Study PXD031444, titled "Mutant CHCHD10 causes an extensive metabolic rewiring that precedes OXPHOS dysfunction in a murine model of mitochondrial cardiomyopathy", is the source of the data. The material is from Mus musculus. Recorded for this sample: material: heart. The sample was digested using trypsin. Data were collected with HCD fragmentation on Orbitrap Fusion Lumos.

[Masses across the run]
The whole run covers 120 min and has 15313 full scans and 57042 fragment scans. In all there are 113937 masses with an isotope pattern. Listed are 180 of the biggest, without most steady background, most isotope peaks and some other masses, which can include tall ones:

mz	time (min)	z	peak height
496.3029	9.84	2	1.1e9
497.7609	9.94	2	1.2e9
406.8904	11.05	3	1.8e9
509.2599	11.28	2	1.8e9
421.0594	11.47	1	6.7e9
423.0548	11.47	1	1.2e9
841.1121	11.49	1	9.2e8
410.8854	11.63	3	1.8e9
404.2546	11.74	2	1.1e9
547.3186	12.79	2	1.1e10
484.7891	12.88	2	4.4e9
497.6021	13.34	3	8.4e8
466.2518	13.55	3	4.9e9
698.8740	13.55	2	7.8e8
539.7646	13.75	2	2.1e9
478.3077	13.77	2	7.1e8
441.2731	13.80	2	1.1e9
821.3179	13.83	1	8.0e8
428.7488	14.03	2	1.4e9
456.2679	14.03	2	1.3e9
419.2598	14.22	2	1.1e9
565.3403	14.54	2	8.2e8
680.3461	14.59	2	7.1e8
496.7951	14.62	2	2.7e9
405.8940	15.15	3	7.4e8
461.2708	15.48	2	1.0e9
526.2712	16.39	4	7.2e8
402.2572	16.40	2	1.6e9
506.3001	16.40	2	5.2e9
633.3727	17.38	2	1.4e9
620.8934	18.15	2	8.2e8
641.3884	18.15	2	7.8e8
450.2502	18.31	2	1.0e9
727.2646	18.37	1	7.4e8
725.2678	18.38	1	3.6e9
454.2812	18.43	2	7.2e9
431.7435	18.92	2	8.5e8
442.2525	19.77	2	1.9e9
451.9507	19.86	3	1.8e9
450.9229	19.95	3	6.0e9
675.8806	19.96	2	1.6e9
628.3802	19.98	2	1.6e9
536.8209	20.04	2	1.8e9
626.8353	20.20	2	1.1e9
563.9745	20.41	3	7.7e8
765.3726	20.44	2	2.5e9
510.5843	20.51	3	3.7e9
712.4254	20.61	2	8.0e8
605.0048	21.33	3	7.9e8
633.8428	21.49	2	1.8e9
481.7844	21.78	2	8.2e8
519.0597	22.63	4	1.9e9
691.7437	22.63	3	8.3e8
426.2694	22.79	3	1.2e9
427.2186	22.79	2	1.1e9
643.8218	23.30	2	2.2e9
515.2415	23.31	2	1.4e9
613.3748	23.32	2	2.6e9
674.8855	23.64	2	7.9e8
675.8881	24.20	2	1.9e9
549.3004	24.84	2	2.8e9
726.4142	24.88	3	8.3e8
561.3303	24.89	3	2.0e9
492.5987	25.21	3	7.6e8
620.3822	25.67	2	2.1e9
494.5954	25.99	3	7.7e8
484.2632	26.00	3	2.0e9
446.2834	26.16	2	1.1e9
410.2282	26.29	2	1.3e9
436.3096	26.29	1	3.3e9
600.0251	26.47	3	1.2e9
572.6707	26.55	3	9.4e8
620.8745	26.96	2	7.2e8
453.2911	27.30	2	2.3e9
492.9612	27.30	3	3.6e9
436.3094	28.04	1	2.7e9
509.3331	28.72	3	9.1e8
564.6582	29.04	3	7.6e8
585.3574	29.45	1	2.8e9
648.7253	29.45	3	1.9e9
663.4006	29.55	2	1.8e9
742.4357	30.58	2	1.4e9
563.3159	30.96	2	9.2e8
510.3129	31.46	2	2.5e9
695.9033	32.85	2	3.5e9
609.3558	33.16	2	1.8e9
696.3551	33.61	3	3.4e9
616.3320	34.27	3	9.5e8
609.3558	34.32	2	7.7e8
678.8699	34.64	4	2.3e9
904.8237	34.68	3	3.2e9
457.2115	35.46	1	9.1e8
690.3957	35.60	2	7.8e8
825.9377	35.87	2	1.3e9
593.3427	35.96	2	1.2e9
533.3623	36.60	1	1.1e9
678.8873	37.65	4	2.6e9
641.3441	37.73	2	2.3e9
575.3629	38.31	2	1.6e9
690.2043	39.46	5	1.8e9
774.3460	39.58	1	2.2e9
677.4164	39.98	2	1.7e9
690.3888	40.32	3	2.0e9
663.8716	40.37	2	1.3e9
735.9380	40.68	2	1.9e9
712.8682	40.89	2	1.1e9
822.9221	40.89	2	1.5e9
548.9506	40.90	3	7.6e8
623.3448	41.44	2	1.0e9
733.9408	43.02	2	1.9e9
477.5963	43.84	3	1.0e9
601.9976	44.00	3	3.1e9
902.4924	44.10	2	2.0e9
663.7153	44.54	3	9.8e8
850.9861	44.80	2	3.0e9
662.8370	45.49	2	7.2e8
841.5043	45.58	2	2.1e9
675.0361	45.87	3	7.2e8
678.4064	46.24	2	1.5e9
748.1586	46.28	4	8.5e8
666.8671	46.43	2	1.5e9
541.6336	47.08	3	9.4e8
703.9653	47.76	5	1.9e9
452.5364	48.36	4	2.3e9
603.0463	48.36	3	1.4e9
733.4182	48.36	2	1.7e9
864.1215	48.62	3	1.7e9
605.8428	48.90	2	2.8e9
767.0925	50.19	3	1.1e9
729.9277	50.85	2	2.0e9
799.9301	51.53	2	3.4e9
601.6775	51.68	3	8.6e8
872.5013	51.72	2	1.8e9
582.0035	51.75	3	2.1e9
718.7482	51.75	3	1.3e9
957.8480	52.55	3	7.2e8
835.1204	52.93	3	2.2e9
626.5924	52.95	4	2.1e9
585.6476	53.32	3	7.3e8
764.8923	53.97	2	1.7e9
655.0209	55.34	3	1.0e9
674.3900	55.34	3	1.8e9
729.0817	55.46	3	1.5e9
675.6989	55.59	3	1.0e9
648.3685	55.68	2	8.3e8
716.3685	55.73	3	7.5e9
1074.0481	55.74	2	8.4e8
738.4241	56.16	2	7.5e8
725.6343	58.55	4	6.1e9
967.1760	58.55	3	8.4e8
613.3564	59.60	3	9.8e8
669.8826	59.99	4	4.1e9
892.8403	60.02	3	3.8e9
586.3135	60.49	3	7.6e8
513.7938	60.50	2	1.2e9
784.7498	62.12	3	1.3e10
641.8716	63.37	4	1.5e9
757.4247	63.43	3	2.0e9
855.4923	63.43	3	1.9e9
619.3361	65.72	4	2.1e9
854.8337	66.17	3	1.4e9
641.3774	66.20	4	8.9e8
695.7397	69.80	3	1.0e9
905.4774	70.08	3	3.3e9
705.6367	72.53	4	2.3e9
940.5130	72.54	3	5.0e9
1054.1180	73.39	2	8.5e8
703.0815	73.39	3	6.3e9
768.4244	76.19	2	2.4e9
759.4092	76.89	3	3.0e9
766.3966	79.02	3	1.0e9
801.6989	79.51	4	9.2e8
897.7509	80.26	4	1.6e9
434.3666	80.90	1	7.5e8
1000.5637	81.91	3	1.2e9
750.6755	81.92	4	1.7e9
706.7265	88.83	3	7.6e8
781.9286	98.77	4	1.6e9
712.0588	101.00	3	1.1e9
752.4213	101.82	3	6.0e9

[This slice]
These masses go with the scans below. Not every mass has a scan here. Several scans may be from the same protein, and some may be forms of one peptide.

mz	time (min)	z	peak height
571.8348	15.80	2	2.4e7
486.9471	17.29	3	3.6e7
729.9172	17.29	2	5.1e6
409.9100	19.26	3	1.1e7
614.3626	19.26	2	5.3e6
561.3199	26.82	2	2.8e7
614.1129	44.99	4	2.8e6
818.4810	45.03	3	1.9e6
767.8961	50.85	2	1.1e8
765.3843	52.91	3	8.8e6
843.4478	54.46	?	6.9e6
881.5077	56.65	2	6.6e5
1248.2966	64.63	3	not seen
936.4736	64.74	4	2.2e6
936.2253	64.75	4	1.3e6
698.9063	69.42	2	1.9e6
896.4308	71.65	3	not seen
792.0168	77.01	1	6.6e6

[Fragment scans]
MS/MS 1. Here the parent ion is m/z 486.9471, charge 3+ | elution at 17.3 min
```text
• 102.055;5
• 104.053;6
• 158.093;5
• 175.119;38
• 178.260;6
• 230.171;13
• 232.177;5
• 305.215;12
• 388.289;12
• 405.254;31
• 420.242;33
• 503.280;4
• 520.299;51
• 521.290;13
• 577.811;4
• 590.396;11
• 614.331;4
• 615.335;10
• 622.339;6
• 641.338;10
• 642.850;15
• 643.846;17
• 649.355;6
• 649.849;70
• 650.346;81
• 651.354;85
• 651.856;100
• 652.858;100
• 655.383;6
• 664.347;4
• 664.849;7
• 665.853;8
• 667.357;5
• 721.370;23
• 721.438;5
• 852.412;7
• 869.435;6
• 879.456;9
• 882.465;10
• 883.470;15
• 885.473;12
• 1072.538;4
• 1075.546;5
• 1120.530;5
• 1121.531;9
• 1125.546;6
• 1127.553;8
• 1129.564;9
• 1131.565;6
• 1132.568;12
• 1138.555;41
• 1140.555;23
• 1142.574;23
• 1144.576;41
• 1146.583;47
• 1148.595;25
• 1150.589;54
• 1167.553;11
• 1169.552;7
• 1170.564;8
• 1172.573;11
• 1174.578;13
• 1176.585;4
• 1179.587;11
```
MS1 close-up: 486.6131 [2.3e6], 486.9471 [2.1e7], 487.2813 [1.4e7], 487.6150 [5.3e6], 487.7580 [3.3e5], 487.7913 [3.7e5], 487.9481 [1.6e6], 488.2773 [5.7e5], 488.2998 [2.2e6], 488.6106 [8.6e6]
What it could be:
#1 (+304.21)-DTEAMK(+304.21)R [confident]
Source protein: Vinculin (Vcl, Q64727)
Labelled peaks: {"imm(E)": 102.055, "imm(M)": 104.053, "y1-NH3": 158.093, "y1": 175.119, "whole tag": 305.215, "y4²⁺": 405.254, "b1": 420.242, "b2-H2O": 503.280, "y6²⁺": 520.299, "b2": 521.290, "y2-NH3": 590.396, "a3": 622.339, "b4": 721.370, "y3-NH3": 721.438, "b5": 852.412}

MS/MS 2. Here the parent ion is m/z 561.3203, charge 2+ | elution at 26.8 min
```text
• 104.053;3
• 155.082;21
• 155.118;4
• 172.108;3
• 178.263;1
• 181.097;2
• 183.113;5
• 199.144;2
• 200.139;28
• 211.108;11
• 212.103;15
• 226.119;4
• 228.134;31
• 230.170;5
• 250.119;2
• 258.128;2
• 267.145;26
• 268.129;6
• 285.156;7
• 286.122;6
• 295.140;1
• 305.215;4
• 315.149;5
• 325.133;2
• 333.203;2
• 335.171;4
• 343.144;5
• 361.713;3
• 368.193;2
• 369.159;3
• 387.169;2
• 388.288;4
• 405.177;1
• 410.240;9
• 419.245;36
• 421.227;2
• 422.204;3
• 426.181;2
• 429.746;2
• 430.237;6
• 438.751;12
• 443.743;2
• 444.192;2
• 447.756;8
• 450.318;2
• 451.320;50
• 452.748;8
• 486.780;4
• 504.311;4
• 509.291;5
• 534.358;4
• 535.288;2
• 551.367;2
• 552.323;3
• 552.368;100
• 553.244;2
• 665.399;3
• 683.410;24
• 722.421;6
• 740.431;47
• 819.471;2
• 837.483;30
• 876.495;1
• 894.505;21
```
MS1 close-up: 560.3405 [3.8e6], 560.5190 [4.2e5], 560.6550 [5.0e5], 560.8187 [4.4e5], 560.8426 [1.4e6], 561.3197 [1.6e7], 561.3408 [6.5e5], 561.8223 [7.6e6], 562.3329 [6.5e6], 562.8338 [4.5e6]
What it could be:
#1 NLGPGMTK(+304.21) [confident]
Source protein: Vinculin (Vcl, Q64727)
Labelled peaks: {"imm(M)": 104.053, "int GP": 155.082, "a2": 200.139, "b2-NH3": 211.108, "int GPG": 212.103, "b2": 228.134, "b3-H2O": 267.145, "b3-NH3": 268.129, "b3": 285.156, "int PGM": 286.122, "whole tag": 305.215, "int GPGM": 343.144, "y4-H2O²⁺": 361.713, "int PGMT": 387.169, "y5-H2O²⁺": 410.240, "y5²⁺": 419.245, "b5-NH3": 422.204, "y6-H2O²⁺": 438.751, "y6²⁺": 447.756, "y1": 451.320, "y2-H2O": 534.358, "y2": 552.368, "b6-NH3": 553.244, "y3-H2O": 665.399, "y3": 683.410, "y4-H2O": 722.421, "y4": 740.431, "y5-H2O": 819.471, "y5": 837.483, "y6-H2O": 876.495, "y6": 894.505}

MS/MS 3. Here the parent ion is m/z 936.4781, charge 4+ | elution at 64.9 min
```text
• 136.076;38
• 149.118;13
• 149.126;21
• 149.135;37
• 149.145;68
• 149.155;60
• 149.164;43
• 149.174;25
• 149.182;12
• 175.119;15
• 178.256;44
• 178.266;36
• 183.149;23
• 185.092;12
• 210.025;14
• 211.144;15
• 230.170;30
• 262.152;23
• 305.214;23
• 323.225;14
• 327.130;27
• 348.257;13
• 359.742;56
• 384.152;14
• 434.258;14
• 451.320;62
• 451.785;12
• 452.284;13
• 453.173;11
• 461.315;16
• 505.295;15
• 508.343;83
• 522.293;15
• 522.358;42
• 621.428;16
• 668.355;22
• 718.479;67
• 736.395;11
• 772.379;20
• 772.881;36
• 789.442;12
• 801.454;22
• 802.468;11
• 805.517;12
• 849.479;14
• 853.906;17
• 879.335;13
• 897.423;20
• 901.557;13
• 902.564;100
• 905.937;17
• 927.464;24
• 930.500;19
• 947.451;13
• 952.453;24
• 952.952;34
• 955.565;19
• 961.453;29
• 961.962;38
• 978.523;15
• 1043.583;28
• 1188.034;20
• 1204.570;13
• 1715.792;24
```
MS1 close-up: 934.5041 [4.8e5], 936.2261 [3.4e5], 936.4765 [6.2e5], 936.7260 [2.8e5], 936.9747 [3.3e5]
What it could be:
#1 (+304.21)-RPQDELPC(+57.02)NEYSQPGGDGSYVSVPSPLGK(+304.21) isolated at M+1 [confident]
Source protein: Serine/threonine-protein kinase TNNI3K (Tnni3k, Q5GIG6)
Labelled peaks: {"imm(Y)": 136.076, "int LP-CO": 183.149, "int PS": 185.092, "int LP": 211.144, "whole tag": 305.214, "int PGGD": 327.130, "y4²⁺": 359.742, "int PGGDG": 384.152, "y1": 451.320, "y6²⁺": 451.785, "y6²⁺ iso1": 452.284, "b1": 461.315, "y2": 508.343, "b6²⁺": 522.293, "y3": 621.428, "y4": 718.479, "b10²⁺": 772.379, "b10²⁺ iso1": 772.881, "b4": 801.454, "y5": 805.517, "b11²⁺": 853.906, "b12²⁺": 897.423, "y6": 902.564, "b5": 930.500, "b13-H2O²⁺": 952.453, "b13-NH3²⁺": 952.952, "b13²⁺": 961.453, "b13²⁺ iso1": 961.962, "b6": 1043.583, "b19-NH3²⁺": 1188.034}

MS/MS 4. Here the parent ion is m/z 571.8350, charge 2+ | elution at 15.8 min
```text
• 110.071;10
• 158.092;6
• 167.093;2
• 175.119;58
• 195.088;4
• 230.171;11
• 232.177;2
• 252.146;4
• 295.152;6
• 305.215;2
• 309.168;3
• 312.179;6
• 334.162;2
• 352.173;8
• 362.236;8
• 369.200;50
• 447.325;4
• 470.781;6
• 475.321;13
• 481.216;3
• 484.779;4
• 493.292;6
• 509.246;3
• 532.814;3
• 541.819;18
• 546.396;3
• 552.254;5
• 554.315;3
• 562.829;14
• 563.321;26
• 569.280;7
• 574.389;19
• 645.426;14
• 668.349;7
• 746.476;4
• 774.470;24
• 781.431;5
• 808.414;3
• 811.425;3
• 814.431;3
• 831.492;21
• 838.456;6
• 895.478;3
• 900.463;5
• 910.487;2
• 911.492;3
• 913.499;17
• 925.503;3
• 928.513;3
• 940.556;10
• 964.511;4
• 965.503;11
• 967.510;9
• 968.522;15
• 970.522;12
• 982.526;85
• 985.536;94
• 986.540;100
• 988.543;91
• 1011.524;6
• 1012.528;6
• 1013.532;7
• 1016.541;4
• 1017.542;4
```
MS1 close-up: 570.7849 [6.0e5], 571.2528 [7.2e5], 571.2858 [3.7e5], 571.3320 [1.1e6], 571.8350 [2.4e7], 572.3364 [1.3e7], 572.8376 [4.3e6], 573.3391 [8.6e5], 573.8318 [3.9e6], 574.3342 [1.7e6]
What it could be:
#1 (+304.21)-GLVAEGHR [confident]
Source protein: Vinculin (Vcl, Q64727)
Labelled peaks: {"imm(H)": 110.071, "y1-NH3": 158.092, "y1": 175.119, "y2-NH3": 295.152, "whole tag": 305.215, "y2": 312.179, "y3-NH3": 352.173, "b1": 362.236, "y3": 369.200, "a2": 447.325, "b2": 475.321, "y4-NH3": 481.216, "b7²⁺": 484.779, "a3": 546.396, "y5-NH3": 552.254, "prec-H2O²⁺": 562.829, "prec-NH3²⁺": 563.321, "y5": 569.280, "b3": 574.389, "b4": 645.426, "y6": 668.349, "a5": 746.476, "b5": 774.470, "y7": 781.431, "b6": 831.492}

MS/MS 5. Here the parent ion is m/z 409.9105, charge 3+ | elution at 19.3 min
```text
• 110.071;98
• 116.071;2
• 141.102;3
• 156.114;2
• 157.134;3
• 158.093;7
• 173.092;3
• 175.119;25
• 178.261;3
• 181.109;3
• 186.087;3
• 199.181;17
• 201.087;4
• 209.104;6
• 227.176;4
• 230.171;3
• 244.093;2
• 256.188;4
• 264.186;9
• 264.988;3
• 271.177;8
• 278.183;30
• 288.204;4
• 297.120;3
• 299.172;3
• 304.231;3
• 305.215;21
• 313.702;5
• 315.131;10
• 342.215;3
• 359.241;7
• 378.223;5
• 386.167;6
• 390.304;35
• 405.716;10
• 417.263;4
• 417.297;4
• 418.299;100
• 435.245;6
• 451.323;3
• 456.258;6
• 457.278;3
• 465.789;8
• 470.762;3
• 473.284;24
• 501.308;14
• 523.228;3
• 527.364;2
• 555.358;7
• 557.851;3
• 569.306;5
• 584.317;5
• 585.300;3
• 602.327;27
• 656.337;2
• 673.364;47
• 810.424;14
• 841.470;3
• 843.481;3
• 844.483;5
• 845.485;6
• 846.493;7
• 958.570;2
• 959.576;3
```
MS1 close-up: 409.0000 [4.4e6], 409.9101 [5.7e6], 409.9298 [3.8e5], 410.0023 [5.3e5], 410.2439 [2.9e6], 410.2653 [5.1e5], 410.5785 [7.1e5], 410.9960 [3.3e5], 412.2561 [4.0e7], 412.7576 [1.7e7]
What it could be:
#1 (+304.21)-IHAENAIR [confident]
Source protein: Charged multivesicular body protein 1B1 (Chmp1b1, Q99LU0) (or a close relative)
Labelled peaks: {"imm(H)": 110.071, "y1-NH3": 158.093, "int AE-CO": 173.092, "y1": 175.119, "int HA-CO": 181.109, "int NA": 186.087, "int AE": 201.087, "int HA": 209.104, "int EN": 244.093, "y2-NH3": 271.177, "b2²⁺": 278.183, "y2": 288.204, "int AEN-H2O": 297.120, "int NAI": 299.172, "whole tag": 305.215, "b3²⁺": 313.702, "int AEN": 315.131, "y3-NH3": 342.215, "y3": 359.241, "b4²⁺": 378.223, "int AENA": 386.167, "a1": 390.304, "y7²⁺": 405.716, "b1": 418.299, "b5²⁺": 435.245, "y4-NH3": 456.258, "b6²⁺": 470.762, "y4": 473.284, "a2": 527.364, "b2": 555.358, "y5-H2O": 584.317, "y5-NH3": 585.300, "y5": 602.327, "y6-NH3": 656.337, "y6": 673.364, "y7": 810.424}

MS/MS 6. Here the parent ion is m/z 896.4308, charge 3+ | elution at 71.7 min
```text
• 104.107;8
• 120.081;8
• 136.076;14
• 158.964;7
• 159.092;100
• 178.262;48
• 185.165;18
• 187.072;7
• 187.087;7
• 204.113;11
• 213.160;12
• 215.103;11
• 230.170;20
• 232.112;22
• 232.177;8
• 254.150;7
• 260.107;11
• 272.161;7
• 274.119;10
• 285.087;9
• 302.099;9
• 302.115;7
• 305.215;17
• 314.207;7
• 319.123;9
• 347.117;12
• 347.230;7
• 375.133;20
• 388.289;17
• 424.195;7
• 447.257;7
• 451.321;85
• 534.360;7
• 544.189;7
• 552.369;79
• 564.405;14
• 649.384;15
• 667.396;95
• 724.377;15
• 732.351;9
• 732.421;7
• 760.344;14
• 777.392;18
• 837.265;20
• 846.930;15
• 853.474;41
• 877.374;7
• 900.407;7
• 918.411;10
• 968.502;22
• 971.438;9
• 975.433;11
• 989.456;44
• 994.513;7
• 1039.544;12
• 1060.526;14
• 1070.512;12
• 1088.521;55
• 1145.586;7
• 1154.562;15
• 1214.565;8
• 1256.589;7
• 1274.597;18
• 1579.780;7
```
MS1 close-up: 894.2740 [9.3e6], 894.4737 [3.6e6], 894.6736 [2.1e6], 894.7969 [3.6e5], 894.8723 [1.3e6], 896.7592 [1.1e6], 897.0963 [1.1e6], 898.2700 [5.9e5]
What it could be:
#1 LGTYMGHTGAVWC(+57.02)VDADWDTK(+304.21) [fairly confident]
Source protein: Eukaryotic translation initiation factor 3 subunit I (Eif3i, Q9QZD9)
Labelled peaks: {"imm(Y)": 136.076, "imm(W)": 159.092, "int DA": 187.072, "int VD": 215.103, "int C(+57.02)V-CO": 232.112, "b3-H2O": 254.150, "int C(+57.02)V": 260.107, "b3": 272.161, "int DW-CO": 274.119, "int DAD": 302.099, "int DW": 302.115, "whole tag": 305.215, "int WC(+57.02)-CO": 319.123, "int WC(+57.02)": 347.117, "int C(+57.02)VD": 375.133, "y1": 451.321, "y2-H2O": 534.360, "y2": 552.369, "y3-H2O": 649.384, "y3": 667.396, "a7": 732.351, "b7": 760.344, "y4": 853.474, "b9-H2O": 900.407, "b9": 918.411, "y5": 968.502, "b10-H2O": 971.438, "b10": 989.456, "y6": 1039.544, "a11": 1060.526, "b11-H2O": 1070.512, "b11": 1088.521, "y7": 1154.562, "b12-H2O": 1256.589, "b12": 1274.597}

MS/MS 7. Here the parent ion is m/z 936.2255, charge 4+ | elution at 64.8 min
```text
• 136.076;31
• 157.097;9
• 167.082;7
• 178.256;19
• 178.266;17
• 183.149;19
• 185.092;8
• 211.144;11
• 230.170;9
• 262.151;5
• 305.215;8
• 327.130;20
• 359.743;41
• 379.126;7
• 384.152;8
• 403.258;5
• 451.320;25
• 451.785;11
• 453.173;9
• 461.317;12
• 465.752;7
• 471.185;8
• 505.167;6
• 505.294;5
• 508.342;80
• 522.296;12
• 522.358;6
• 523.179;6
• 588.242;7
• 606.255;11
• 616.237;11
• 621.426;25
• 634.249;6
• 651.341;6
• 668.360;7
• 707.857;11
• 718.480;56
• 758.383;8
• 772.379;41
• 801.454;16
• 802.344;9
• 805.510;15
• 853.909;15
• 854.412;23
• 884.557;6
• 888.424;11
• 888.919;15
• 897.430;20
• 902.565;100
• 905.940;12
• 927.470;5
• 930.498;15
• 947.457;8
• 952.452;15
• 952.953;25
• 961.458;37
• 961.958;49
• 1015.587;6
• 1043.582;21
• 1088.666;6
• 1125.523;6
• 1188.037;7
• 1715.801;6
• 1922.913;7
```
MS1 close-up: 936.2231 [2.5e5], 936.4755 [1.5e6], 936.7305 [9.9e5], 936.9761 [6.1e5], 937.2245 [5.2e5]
What it could be:
#1 (+304.21)-RPQDELPC(+57.02)NEYSQPGGDGSYVSVPSPLGK(+304.21) [confident]
Source protein: Serine/threonine-protein kinase TNNI3K (Tnni3k, Q5GIG6)
Labelled peaks: {"imm(Y)": 136.076, "int PS-CO": 157.097, "int PS-H2O": 167.082, "int LP-CO": 183.149, "int PS": 185.092, "int LP": 211.144, "whole tag": 305.215, "int PGGD": 327.130, "y4²⁺": 359.743, "int PGGDG": 384.152, "y5²⁺": 403.258, "y1": 451.320, "y6²⁺": 451.785, "b1": 461.317, "b5²⁺": 465.752, "int PGGDGS": 471.185, "y2": 508.342, "b6²⁺": 522.296, "y3": 621.426, "b9²⁺": 707.857, "y4": 718.480, "b10²⁺": 772.379, "b4": 801.454, "y5": 805.510, "b11²⁺": 853.909, "b11²⁺ iso1": 854.412, "y6-H2O": 884.557, "b12-H2O²⁺": 888.424, "b12-NH3²⁺": 888.919, "b12²⁺": 897.430, "y6": 902.565, "b5": 930.498, "b13-H2O²⁺": 952.452, "b13-H2O²⁺ iso1": 952.953, "b13²⁺": 961.458, "b13²⁺ iso1": 961.958, "a6": 1015.587, "b6": 1043.582, "y8": 1088.666, "b19-NH3²⁺": 1188.037}

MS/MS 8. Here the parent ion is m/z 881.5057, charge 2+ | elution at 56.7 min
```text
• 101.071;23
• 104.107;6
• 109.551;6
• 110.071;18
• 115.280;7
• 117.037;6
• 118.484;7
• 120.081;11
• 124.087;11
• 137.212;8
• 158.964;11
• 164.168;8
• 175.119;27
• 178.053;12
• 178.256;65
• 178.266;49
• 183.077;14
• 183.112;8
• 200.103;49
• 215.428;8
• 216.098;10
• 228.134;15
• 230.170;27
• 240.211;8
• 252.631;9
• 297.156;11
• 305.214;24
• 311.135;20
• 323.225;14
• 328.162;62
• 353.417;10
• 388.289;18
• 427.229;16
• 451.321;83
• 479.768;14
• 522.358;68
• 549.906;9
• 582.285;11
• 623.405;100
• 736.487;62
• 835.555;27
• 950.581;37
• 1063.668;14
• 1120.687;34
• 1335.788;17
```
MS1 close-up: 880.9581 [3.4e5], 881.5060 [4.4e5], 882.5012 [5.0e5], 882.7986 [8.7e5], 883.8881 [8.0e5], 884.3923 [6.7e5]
What it could be:
#1 AQQVSQGLDVLTAK(+304.21) [confident]
Source protein: Vinculin (Vcl, Q64727)
Labelled peaks: {"imm(Q)": 101.071, "b2-NH3": 183.077, "b2": 200.103, "int SQ": 216.098, "int QV": 228.134, "whole tag": 305.214, "b3-NH3": 311.135, "b3": 328.162, "b4": 427.229, "y1": 451.321, "y2": 522.358, "y3": 623.405, "y4": 736.487, "y5": 835.555, "y6": 950.581, "y7": 1063.668, "y8": 1120.687, "y10": 1335.788}

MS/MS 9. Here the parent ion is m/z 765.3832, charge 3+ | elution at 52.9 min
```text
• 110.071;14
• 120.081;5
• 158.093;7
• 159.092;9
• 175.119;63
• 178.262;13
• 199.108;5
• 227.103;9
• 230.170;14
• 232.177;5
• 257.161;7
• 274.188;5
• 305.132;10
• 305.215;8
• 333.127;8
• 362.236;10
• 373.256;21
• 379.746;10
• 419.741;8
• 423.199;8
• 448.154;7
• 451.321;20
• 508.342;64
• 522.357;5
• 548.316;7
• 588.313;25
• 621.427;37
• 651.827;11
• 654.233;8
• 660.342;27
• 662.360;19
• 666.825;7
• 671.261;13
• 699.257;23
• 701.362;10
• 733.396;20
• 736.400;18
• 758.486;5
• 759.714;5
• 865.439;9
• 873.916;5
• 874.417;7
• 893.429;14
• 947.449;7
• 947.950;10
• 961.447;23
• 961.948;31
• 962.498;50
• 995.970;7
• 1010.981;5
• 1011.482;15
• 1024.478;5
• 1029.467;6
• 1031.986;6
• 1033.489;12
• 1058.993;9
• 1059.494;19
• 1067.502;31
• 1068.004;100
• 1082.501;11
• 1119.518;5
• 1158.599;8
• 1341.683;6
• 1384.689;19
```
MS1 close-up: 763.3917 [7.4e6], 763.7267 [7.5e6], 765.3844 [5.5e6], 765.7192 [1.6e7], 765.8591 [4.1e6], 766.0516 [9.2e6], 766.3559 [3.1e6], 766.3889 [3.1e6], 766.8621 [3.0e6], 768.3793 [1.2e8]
What it could be:
#1 (+304.21)-GWNAC(+57.02)PEGRPEFSEVVR [confident]
Source protein: Serine/threonine-protein kinase TNNI3K (Tnni3k, Q5GIG6)
Labelled peaks: {"imm(F)": 120.081, "y1-NH3": 158.093, "imm(W)": 159.092, "y1": 175.119, "y2-NH3": 257.161, "y2": 274.188, "whole tag": 305.215, "b1": 362.236, "y3": 373.256, "b2": 548.316, "y10²⁺": 588.313, "b3": 662.360, "b9²⁺": 666.825, "y12²⁺": 701.362, "b4": 733.396, "y6": 736.400, "prec-NH3³⁺": 759.714, "y7": 865.439, "y15²⁺": 873.916, "y15²⁺ iso1": 874.417, "b5": 893.429, "b14²⁺": 961.447, "b14²⁺ iso1": 961.948, "y8": 962.498, "b15²⁺": 1010.981, "b7": 1119.518, "y10-NH3": 1158.599, "y12-NH3": 1384.689}

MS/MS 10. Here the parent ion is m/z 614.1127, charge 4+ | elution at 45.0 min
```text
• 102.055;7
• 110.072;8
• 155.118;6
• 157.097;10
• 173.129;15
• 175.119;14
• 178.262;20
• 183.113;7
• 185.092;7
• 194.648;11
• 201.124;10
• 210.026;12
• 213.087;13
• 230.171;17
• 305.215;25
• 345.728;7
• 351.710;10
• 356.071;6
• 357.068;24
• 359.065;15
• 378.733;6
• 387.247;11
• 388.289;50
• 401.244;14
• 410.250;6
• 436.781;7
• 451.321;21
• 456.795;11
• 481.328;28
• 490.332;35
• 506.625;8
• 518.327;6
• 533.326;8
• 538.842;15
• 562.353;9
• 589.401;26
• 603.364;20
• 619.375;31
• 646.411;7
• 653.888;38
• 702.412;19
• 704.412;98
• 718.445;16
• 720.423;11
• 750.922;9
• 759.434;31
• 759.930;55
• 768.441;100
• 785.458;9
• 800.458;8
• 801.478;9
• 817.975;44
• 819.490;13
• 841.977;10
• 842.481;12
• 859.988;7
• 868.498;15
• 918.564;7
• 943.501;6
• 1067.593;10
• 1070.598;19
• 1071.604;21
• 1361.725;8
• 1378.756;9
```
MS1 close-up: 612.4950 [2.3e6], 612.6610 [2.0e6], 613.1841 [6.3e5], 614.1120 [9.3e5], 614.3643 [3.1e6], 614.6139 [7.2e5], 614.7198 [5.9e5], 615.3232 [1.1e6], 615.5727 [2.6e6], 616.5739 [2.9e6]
What it could be:
#1 VGK(+304.21)ETVQTTEDQILK(+304.21)R [confident]
Source protein: Vinculin (Vcl, Q64727)
Labelled peaks: {"imm(E)": 102.055, "b2": 157.097, "int TV-CO": 173.129, "y1": 175.119, "int TV-H2O": 183.113, "int TV": 201.124, "whole tag": 305.215, "b5-H2O²⁺": 401.244, "b5²⁺": 410.250, "y5²⁺": 481.328, "int GK(+304.21)": 490.332, "y6²⁺": 538.842, "int K(+304.21)E": 562.353, "b3": 589.401, "y7²⁺": 603.364, "int GK(+304.21)E": 619.375, "y8²⁺": 653.888, "y9²⁺": 704.412, "b4": 718.445, "int GK(+304.21)ET": 720.423, "y10-H2O²⁺": 759.434, "y10-NH3²⁺": 759.930, "y10²⁺": 768.441, "y15³⁺": 785.458, "b5-H2O": 801.478, "y11²⁺": 817.975, "b5": 819.490, "y12-NH3²⁺": 859.988, "y12²⁺": 868.498, "b6": 918.564}

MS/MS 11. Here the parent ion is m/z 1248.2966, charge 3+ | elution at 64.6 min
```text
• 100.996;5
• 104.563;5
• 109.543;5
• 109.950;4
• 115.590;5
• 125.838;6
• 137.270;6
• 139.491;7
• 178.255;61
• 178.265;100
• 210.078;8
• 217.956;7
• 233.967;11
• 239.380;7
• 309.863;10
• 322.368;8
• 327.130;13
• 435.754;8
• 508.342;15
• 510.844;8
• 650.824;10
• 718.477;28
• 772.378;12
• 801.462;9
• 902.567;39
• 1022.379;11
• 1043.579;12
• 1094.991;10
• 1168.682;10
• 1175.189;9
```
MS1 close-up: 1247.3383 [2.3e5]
What it could be:
#1 (+304.21)-RPQDELPC(+57.02)NEYSQPGGDGSYVSVPSPLGK(+304.21) isolated at M+1 [fairly confident]
Source protein: Serine/threonine-protein kinase TNNI3K (Tnni3k, Q5GIG6)
Labelled peaks: {"int PGGD": 327.130, "y2": 508.342, "y4": 718.477, "b10²⁺": 772.378, "b4": 801.462, "y6": 902.567, "b6": 1043.579}

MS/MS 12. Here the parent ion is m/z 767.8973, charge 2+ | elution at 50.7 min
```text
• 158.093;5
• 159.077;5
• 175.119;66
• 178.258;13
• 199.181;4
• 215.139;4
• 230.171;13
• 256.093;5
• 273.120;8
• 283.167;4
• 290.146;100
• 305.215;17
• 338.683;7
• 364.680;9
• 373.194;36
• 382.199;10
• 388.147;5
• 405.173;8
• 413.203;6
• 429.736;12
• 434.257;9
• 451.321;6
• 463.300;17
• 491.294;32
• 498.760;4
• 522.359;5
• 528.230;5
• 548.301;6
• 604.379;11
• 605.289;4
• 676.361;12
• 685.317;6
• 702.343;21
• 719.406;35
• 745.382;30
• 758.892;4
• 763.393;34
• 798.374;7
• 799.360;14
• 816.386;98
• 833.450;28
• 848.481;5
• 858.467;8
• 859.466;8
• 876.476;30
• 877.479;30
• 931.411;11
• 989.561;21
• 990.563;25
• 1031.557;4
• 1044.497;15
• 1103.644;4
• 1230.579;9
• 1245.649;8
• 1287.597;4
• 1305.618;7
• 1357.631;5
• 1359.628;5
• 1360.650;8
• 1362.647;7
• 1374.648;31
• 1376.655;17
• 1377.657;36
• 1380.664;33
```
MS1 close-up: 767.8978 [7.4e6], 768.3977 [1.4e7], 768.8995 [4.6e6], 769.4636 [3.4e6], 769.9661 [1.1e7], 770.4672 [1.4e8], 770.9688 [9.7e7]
What it could be:
#1 (+304.21)-WIDNPTVDDR [confident]
Source protein: Vinculin (Vcl, Q64727)
Labelled peaks: {"y1-NH3": 158.093, "y1": 175.119, "y2-NH3": 273.120, "y2": 290.146, "whole tag": 305.215, "y3-NH3": 388.147, "y3": 405.173, "int PTVD": 413.203, "a1": 463.300, "b1": 491.294, "int PTVDD": 528.230, "b2": 604.379, "y5": 605.289, "y6-NH3": 685.317, "y6": 702.343, "b3": 719.406, "prec-H2O²⁺": 758.892, "y7-H2O": 798.374, "y7-NH3": 799.360, "y7": 816.386, "b4": 833.450, "y8": 931.411, "b6": 1031.557, "y9": 1044.497, "b8": 1245.649}

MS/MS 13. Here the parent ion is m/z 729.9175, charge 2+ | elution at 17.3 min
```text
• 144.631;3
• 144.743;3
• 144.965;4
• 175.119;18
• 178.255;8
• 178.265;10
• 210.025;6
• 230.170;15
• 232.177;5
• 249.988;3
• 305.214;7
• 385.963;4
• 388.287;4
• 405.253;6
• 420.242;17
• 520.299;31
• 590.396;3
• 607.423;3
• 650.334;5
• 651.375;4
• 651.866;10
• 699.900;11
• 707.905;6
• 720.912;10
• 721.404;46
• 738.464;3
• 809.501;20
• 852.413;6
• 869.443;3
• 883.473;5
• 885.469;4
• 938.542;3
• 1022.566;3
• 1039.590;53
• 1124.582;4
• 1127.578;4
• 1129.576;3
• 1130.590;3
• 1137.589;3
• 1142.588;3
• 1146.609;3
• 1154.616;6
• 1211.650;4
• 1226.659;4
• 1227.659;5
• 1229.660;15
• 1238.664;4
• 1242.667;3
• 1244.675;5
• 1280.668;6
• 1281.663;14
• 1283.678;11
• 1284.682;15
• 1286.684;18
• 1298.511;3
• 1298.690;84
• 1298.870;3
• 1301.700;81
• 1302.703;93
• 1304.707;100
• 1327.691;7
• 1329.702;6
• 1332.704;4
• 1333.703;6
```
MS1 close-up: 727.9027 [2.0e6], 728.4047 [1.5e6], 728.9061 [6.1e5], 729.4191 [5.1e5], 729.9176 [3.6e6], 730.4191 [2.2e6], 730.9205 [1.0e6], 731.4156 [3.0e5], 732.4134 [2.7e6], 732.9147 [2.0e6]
Same neutral mass as scan 1, at another charge and at about the same time. Shared peaks include scan 1's b1, b5, y1, y4²⁺ and y6²⁺.
What it could be:
#1 (+304.21)-DTEAMK(+304.21)R [confident]
Source protein: Vinculin (Vcl, Q64727)
Labelled peaks: {"y1": 175.119, "whole tag": 305.214, "y4²⁺": 405.253, "b1": 420.242, "y6²⁺": 520.299, "y2-NH3": 590.396, "y2": 607.423, "b3": 650.334, "prec-H2O²⁺": 720.912, "prec-NH3²⁺": 721.404, "y3": 738.464, "y4": 809.501, "b5": 852.413, "y5": 938.542, "y6-NH3": 1022.566, "y6": 1039.590}

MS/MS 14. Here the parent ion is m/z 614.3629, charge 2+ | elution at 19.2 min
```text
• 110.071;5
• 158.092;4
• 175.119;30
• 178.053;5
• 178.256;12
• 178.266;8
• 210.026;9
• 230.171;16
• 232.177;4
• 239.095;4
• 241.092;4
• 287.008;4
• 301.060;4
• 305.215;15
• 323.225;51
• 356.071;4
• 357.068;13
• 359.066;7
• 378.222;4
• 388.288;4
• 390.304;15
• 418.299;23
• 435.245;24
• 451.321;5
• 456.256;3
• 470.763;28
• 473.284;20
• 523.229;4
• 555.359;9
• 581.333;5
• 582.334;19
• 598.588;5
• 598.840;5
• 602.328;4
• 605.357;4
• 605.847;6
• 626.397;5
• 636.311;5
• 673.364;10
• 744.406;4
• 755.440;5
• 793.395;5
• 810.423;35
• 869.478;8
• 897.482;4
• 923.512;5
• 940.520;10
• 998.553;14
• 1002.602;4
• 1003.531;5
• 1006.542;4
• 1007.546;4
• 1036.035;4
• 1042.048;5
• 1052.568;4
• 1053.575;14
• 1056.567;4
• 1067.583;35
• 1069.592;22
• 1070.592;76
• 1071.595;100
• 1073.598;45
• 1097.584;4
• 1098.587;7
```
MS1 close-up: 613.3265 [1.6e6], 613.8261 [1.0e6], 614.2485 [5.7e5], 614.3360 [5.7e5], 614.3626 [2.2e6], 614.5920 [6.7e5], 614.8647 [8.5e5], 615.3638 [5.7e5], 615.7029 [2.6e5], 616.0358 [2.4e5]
Same neutral mass as scan 5, in a different charge state and at about the same time. Recurring here: scan 5's b4²⁺, b5²⁺, b6²⁺, y1, y4, y5, y6 and y7.
What it could be:
#1 (+304.21)-IHAENAIR [confident]
Source protein: Charged multivesicular body protein 1B1 (Chmp1b1, Q99LU0) (or a close relative)
Labelled peaks: {"imm(H)": 110.071, "y1-NH3": 158.092, "y1": 175.119, "whole tag": 305.215, "b4²⁺": 378.222, "a1": 390.304, "b1": 418.299, "b5²⁺": 435.245, "y4-NH3": 456.256, "b6²⁺": 470.763, "y4": 473.284, "b2": 555.359, "y5": 602.328, "prec-H2O²⁺": 605.357, "prec-NH3²⁺": 605.847, "b3": 626.397, "y6": 673.364, "b4": 755.440, "y7-NH3": 793.395, "y7": 810.423, "b5": 869.478, "b6": 940.520}

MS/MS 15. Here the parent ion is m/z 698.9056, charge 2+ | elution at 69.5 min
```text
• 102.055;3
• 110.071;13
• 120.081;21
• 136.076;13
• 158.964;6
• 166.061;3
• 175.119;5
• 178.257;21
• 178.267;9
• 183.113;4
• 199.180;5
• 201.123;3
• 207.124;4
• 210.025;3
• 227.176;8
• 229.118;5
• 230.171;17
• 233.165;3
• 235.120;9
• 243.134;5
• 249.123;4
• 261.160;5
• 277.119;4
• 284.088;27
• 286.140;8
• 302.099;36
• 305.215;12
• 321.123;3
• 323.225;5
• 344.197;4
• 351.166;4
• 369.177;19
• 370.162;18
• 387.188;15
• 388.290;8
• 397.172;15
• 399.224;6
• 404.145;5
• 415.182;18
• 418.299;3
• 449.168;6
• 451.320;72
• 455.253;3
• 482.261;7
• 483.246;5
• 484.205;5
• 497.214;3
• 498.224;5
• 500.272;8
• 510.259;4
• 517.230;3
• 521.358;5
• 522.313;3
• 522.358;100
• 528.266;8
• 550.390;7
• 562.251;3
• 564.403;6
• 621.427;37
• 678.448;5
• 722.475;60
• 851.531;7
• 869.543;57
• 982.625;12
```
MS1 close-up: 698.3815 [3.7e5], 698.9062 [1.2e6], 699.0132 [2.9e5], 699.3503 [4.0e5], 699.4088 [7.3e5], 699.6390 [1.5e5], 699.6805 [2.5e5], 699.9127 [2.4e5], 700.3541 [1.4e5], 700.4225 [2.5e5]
What it could be:
#1 EGDLLFTVAK(+304.21) [confident]
Source protein: Eukaryotic translation initiation factor 3 subunit I (Eif3i, Q9QZD9)
Labelled peaks: {"a1": 102.055, "imm(F)": 120.081, "int TV-H2O": 183.113, "int LL-CO": 199.180, "int TV": 201.123, "int LL": 227.176, "int DL": 229.118, "int LF-CO": 233.165, "int FT": 249.123, "int LF": 261.160, "b3-H2O": 284.088, "int GDL": 286.140, "b3": 302.099, "whole tag": 305.215, "a4": 387.188, "b4-H2O": 397.172, "int GDLL": 399.224, "b4": 415.182, "y1": 451.320, "a5": 500.272, "b5-H2O": 510.259, "y2": 522.358, "b5": 528.266, "y3": 621.427, "y4": 722.475, "y5-H2O": 851.531, "y5": 869.543, "y6": 982.625}

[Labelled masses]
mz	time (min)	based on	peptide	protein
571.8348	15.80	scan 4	(+304.21)-GLVAEGHR	Vcl
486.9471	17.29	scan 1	(+304.21)-DTEAMK(+304.21)R	Vcl
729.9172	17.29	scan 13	(+304.21)-DTEAMK(+304.21)R	Vcl
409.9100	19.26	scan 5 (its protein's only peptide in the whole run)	(+304.21)-IHAENAIR	Chmp1b1 (or a close relative) (rests on one peptide)
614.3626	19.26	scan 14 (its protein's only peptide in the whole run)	(+304.21)-IHAENAIR	Chmp1b1 (or a close relative) (rests on one peptide)
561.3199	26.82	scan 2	NLGPGMTK(+304.21)	Vcl
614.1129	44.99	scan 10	VGK(+304.21)ETVQTTEDQILK(+304.21)R	Vcl
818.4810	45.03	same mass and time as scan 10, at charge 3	VGK(+304.21)ETVQTTEDQILK(+304.21)R	Vcl
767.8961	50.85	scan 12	(+304.21)-WIDNPTVDDR	Vcl
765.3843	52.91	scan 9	(+304.21)-GWNAC(+57.02)PEGRPEFSEVVR	Tnni3k
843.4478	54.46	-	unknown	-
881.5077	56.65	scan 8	AQQVSQGLDVLTAK(+304.21)	Vcl
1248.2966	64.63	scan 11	(+304.21)-RPQDELPC(+57.02)NEYSQPGGDGSYVSVPSPLGK(+304.21) isolated at M+1	Tnni3k
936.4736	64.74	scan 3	(+304.21)-RPQDELPC(+57.02)NEYSQPGGDGSYVSVPSPLGK(+304.21) isolated at M+1	Tnni3k
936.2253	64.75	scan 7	(+304.21)-RPQDELPC(+57.02)NEYSQPGGDGSYVSVPSPLGK(+304.21)	Tnni3k
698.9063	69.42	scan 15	EGDLLFTVAK(+304.21)	Eif3i
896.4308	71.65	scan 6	LGTYMGHTGAVWC(+57.02)VDADWDTK(+304.21)	Eif3i
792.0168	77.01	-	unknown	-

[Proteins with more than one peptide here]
- Scans 1, 2, 4, 8, 10, 12 and 13: 6 peptides of Vinculin (Vcl, Q64727). These scans cover residues 57-72, 163-170, 262-268, 353-366, 503-512 and 521-528 of its 1066 residues.
- Scans 3, 7, 9 and 11: 2 peptides of Serine/threonine-protein kinase TNNI3K (Tnni3k, Q5GIG6). These scans cover residues 405-433 and 700-716 of its 834 residues.
- Scans 6 and 15: 2 peptides of Eukaryotic translation initiation factor 3 subunit I (Eif3i, Q9QZD9). These scans cover residues 21-30 and 45-65 of its 325 residues.